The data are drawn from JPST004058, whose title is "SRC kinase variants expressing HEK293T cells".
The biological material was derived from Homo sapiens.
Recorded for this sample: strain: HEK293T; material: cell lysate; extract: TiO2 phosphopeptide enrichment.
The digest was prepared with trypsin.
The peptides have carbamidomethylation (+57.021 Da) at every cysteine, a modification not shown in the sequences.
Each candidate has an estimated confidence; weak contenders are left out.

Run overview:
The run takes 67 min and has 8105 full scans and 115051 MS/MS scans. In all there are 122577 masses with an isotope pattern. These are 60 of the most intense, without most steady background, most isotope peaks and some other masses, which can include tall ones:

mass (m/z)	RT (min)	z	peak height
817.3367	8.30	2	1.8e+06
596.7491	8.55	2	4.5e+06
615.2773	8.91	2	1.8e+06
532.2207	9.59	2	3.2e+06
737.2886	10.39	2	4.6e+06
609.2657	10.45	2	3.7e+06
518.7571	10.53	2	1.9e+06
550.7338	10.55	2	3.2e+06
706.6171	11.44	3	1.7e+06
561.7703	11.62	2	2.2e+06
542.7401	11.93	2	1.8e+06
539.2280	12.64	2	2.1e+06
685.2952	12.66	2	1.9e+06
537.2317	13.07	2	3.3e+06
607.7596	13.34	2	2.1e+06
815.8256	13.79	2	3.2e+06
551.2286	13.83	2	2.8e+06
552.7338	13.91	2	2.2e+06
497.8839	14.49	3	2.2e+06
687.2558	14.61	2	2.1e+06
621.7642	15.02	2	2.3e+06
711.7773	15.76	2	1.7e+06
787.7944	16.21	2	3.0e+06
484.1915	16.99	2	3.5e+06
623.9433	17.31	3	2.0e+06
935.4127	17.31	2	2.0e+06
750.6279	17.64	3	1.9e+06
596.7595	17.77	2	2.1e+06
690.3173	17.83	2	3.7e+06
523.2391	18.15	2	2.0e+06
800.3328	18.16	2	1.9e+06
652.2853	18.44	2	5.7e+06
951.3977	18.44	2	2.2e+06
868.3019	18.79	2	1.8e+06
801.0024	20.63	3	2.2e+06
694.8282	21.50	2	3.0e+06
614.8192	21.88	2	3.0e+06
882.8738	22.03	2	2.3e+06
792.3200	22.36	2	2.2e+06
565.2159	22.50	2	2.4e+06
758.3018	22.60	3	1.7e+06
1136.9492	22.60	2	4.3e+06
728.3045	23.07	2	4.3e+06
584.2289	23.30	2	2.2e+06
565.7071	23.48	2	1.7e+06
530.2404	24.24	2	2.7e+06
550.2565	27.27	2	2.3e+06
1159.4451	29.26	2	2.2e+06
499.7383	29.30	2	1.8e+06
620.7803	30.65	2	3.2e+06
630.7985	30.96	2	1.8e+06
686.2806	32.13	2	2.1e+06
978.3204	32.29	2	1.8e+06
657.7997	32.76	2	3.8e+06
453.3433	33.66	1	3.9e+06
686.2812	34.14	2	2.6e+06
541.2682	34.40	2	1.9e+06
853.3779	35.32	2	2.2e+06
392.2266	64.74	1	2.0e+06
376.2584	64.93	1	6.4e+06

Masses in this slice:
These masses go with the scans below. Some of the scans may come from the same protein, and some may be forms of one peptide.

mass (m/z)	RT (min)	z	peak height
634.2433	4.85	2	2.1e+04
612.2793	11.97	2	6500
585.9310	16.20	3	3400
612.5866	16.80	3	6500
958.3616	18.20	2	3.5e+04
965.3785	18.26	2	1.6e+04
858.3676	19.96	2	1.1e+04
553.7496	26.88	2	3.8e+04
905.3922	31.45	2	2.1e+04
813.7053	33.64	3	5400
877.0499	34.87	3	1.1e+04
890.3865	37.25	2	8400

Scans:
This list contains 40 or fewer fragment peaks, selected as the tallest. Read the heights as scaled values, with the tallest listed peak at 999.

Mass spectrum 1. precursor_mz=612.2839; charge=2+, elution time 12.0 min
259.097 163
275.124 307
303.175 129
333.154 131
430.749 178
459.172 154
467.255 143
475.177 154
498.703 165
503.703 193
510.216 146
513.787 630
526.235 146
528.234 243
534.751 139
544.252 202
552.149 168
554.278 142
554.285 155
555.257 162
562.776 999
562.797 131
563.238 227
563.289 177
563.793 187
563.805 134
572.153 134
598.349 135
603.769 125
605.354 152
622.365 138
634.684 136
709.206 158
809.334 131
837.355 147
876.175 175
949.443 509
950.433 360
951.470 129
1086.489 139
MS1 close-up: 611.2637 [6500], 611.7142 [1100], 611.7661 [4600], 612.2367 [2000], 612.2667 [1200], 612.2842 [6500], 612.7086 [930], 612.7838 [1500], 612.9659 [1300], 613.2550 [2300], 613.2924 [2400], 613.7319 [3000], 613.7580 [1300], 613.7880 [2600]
Peak labels:
949.443  y9
275.124  b2
528.234  b5-H3PO4
563.793  parent-H3PO4^2+ isotope
563.289  parent-H3PO4^2+
534.751  y10-H2O^2+
1086.489  y10
598.349  y6
603.769  parent-NH3^2+
Sequence: HHPSS[Phospho]PLPGSK - likely, 65%; else HHPS[Phospho]SPLPGSK - unlikely, 20%
The site of the modification is ambiguous.
Protein: KAT8 regulatory NSL complex subunit 3 (KANSL3, Q9P2N6)

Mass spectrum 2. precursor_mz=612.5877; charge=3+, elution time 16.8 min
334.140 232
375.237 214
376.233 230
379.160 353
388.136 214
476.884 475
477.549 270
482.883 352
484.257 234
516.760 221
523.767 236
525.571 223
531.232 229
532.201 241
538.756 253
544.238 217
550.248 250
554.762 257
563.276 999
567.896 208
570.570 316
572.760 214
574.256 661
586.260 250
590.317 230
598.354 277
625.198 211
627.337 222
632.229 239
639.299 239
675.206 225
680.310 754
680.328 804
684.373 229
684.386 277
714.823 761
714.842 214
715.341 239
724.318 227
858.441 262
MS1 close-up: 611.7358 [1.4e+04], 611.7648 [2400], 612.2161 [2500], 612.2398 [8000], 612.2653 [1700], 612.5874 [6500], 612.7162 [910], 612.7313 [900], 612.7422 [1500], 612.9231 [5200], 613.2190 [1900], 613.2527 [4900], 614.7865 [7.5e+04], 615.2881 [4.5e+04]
Peak labels:
680.310  y13-H3PO4^2+
379.160  b4
858.441  y8
484.257  y4
684.373  y6
675.206  b6
516.760  y10^2+
572.760  y11-NH3^2+
Sequence: AGYST[Phospho]DESSSSSLHATR - unlikely, 30%; else AGYSTDESS[Phospho]SSSLHATR - unlikely, 20%; else AGYSTDES[Phospho]SSSSLHATR - unlikely, 15%; else AGY[Phospho]STDESSSSSLHATR - unlikely, 10%
The site of the modification is ambiguous.
Protein: RNA-binding protein FXR2 (FXR2, P51116), if the peptide is right

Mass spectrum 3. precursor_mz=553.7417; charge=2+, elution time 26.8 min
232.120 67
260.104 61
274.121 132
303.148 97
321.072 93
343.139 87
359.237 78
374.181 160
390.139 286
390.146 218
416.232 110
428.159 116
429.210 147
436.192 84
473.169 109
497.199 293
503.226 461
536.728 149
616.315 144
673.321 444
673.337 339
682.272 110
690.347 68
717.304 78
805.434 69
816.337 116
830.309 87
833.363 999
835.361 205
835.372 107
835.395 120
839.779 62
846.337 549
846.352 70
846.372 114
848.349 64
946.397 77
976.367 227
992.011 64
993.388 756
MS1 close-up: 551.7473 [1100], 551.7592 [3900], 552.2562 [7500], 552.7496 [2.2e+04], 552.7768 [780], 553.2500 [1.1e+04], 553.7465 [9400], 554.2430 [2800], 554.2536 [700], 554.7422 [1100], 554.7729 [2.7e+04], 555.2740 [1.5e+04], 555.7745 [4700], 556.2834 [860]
Peak labels:
833.363  y6
993.388  y7
503.226  y3
673.337  y5
497.199  y7^2+
976.367  y7-NH3
390.146  y2
616.315  y4
274.121  b2
816.337  y6-NH3
473.169  b4-H2O
Sequence: ICCGIIY[Phospho]K - confident, 99%
Protein: SIN3-HDAC complex-associated factor (SINHCAF, Q9NP50)

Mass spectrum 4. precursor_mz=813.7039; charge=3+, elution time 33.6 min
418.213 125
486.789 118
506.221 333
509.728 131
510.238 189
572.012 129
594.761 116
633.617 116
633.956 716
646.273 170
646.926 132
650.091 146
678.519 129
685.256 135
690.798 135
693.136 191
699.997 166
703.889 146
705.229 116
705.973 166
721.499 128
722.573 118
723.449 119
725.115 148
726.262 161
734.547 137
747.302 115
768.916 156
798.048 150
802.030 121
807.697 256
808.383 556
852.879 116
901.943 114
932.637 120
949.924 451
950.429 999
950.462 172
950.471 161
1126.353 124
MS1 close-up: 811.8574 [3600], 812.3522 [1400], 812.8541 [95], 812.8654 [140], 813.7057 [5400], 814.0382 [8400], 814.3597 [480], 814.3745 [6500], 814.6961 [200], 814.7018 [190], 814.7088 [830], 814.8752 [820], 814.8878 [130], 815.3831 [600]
Peak labels:
950.429  y17^2+ isotope
949.924  y17^2+
807.697  parent-H2O^3+
646.273  y11^2+
509.728  y8^2+
852.879  y15^2+
Sequence: QPVSEPPADQVASDMPHS[Phospho]PTLR - possible, 50%
Protein: BCL-6 corepressor (BCOR, Q6W2J9), if the peptide is right

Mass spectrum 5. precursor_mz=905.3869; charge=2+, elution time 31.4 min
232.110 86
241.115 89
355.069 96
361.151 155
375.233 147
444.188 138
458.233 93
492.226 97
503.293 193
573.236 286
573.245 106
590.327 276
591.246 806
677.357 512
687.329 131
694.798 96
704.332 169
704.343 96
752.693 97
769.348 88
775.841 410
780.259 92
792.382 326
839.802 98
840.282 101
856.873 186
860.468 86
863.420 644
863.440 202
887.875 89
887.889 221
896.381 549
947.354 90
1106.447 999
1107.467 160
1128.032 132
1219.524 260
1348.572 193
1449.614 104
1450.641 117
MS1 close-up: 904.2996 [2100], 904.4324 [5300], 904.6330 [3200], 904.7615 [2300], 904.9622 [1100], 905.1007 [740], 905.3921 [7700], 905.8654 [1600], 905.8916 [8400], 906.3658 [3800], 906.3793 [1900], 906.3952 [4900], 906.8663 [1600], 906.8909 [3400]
Peak labels:
1106.447  y9
591.246  b5
863.420  y8
896.381  parent-H2O^2+
677.357  y6
775.841  y13^2+
792.382  y7
573.236  b5-H2O
590.327  y5
1219.524  y10
503.293  y4
1348.572  y11
704.332  b6
361.151  b3
375.233  y3
444.188  b4-H2O
1449.614  y12
947.354  b7
232.110  a2
Sequence: CVTTELY[Phospho]ADSSQLSR - confident, 99%
Protein: BCL-6 corepressor (BCOR, Q6W2J9)

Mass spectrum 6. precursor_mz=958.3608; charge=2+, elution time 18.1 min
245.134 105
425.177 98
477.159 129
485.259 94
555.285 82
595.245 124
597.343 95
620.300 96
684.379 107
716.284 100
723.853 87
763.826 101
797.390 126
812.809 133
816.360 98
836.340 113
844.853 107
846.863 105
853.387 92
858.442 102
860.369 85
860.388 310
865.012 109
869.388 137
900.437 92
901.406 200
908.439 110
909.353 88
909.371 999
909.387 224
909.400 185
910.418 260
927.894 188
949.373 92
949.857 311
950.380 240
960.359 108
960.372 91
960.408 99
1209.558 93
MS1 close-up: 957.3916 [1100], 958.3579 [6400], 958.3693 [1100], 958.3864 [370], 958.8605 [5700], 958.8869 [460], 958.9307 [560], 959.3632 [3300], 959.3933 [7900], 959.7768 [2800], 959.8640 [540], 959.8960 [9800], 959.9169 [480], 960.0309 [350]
Peak labels:
909.371  parent-H3PO4^2+
949.857  parent-NH3^2+
812.809  y14^2+
595.245  b6
684.379  y6
858.442  y8
597.343  y5
Sequence: AGYSTDES[Phospho]S[Phospho]SSSLHATR - unlikely, 35%; else AGY[Phospho]STDESS[Phospho]SSSLHATR - unlikely, 10%; else AGYST[Phospho]DESS[Phospho]SSSLHATR - unlikely, 5%; else AGYS[Phospho]TDESS[Phospho]SSSLHATR - unlikely, 5%
The site of the modification is ambiguous.
Protein: RNA-binding protein FXR2 (FXR2, P51116), if the peptide is right

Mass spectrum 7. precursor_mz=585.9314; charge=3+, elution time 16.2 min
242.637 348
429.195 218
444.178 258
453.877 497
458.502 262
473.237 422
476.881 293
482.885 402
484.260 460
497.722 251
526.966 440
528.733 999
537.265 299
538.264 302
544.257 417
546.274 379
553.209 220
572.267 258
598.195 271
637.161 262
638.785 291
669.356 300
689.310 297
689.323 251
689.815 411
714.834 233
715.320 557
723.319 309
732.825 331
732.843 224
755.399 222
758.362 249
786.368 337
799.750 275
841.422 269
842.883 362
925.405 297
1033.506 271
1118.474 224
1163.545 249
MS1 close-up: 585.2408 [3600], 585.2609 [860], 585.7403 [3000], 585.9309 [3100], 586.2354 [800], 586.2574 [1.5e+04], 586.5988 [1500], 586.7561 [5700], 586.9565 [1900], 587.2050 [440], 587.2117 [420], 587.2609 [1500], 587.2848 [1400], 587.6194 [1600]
Peak labels:
484.260  y4
473.237  y9^2+
689.815  y13^2+ isotope
842.883  y16^2+
242.637  y4^2+
732.825  y14^2+
689.310  y13^2+
638.785  y12^2+
841.422  y8-NH3
572.267  y11-H2O^2+
Sequence: AGYSTDESSSSSLHATR - probable, 90%
Protein: RNA-binding protein FXR2 (FXR2, P51116)

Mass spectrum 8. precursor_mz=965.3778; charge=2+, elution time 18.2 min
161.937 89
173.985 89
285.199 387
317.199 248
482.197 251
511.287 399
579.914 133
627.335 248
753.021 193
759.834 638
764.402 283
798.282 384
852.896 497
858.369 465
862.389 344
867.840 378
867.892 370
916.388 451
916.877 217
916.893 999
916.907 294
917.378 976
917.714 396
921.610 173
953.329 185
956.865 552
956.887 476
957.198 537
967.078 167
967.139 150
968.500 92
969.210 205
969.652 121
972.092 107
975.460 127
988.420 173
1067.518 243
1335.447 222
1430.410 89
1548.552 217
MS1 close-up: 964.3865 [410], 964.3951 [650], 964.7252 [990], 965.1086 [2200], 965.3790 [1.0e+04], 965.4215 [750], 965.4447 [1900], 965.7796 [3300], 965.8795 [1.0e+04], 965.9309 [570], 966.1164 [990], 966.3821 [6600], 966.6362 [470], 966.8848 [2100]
Peak labels:
511.287  b4
285.199  b2
764.402  b7-H3PO4
482.197  y4
1335.447  b10
953.329  y7
Sequence: KRPEPSS[Phospho]DY[Phospho]DLS[Phospho]PAK - possible, 50%; else KRPEPS[Phospho]SDY[Phospho]DLS[Phospho]PAK - unlikely, 25%
The site of the modification is ambiguous.
Protein: BCL-6 corepressor (BCOR, Q6W2J9), if the peptide is right

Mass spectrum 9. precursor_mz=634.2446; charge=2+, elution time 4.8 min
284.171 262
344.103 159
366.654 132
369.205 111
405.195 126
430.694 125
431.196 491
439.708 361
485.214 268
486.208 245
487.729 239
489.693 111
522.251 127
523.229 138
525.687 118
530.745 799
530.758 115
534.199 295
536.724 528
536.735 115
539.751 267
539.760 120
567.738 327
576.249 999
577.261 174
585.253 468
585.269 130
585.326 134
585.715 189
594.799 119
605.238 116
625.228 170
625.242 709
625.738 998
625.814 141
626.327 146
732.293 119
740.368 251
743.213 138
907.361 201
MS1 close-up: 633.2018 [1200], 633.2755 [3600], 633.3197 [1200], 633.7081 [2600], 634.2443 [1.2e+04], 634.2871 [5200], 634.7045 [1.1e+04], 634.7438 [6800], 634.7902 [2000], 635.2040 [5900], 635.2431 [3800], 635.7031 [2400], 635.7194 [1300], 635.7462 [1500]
Peak labels:
625.738  parent-NH3^2+
625.242  parent-H2O^2+
585.253  parent-H3PO4^2+
534.199  y8^2+
485.214  y8-H3PO4^2+
284.171  y2
740.368  y6
907.361  y7
626.327  y5
405.195  y7-H3PO4^2+
525.687  y8-NH3^2+
Sequence: EACS[Phospho]NENVHK - confident, 99%
Protein: RNA-binding protein FXR2 (FXR2, P51116)

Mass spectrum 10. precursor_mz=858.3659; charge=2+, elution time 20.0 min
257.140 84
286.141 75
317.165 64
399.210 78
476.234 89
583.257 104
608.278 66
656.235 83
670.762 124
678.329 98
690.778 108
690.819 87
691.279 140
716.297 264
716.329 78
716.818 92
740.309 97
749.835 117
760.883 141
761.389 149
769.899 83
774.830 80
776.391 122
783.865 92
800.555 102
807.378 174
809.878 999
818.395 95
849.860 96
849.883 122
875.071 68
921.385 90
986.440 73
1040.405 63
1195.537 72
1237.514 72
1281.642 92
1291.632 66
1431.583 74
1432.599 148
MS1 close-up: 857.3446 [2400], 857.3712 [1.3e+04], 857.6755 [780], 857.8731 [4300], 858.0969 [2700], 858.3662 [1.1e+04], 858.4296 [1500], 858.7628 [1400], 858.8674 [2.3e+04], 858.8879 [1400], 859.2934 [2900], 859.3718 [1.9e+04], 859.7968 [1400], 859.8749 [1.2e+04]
Peak labels:
716.297  y13^2+
776.391  y8
583.257  b5
849.860  parent-NH3^2+
257.140  a2
1431.583  y13
Sequence: FHPNSNY[Phospho]VATGSADR - possible, 55%
Protein: Transcription initiation factor TFIID subunit 5 (TAF5, Q15542), if the peptide is right

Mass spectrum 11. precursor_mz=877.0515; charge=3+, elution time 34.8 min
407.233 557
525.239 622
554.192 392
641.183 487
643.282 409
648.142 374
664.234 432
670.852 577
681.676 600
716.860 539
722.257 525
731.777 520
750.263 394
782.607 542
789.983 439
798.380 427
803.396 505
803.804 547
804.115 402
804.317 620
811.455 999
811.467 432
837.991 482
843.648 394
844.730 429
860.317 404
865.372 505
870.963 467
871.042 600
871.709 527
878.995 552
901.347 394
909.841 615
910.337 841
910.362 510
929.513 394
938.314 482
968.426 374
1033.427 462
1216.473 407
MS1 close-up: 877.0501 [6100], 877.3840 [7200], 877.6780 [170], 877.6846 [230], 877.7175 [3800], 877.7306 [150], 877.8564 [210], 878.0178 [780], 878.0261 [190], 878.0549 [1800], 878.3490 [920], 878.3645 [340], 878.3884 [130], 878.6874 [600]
Peak labels: -
Sequence: no peptide assigned

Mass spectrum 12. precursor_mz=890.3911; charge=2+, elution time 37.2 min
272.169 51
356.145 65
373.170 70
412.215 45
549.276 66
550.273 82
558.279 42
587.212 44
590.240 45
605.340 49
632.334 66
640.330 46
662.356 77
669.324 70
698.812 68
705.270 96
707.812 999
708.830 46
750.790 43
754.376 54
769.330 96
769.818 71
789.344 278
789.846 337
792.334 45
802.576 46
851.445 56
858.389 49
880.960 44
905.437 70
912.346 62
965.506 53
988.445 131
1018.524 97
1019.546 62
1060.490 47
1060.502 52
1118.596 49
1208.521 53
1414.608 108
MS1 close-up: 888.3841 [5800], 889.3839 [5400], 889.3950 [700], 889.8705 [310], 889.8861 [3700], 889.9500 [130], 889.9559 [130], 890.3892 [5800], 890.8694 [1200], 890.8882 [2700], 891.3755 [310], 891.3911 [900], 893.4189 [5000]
Peak labels:
769.330  y13^2+
851.445  y7
965.506  y9
1208.521  y10
272.169  y2
605.340  y5
858.389  parent-CH4SO^2+
Sequence: EIAEEY[Phospho]GGVM[Oxidation]VSFPR - probable, 90%
Protein: Vigilin (HDLBP, Q00341)

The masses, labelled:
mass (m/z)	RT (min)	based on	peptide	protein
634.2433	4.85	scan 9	EACS[Phospho]NENVHK	FXR2
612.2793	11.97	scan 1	HHPSS[Phospho]PLPGSK (site uncertain)	KANSL3
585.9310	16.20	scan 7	AGYSTDESSSSSLHATR	FXR2
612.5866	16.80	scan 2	AGYST[Phospho]DESSSSSLHATR (only a guess)	FXR2, if the peptide is right
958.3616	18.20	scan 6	AGYSTDES[Phospho]S[Phospho]SSSLHATR (only a guess)	FXR2, if the peptide is right
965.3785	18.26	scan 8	KRPEPSS[Phospho]DY[Phospho]DLS[Phospho]PAK (only a guess)	BCOR, if the peptide is right
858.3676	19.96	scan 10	FHPNSNY[Phospho]VATGSADR (uncertain)	TAF5, if the peptide is right
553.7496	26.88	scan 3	ICCGIIY[Phospho]K	SINHCAF
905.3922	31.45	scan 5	CVTTELY[Phospho]ADSSQLSR	BCOR
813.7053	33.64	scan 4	QPVSEPPADQVASDMPHS[Phospho]PTLR (uncertain)	BCOR, if the peptide is right
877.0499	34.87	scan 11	not assigned	-
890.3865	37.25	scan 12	EIAEEY[Phospho]GGVM[Oxidation]VSFPR	HDLBP

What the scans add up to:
- Scans 7 and 9: 2 peptides of RNA-binding protein FXR2 (FXR2, P51116). These scans cover residues 149-158 and 407-423 of its 673 residues. Scans 2 and 6 may belong here too.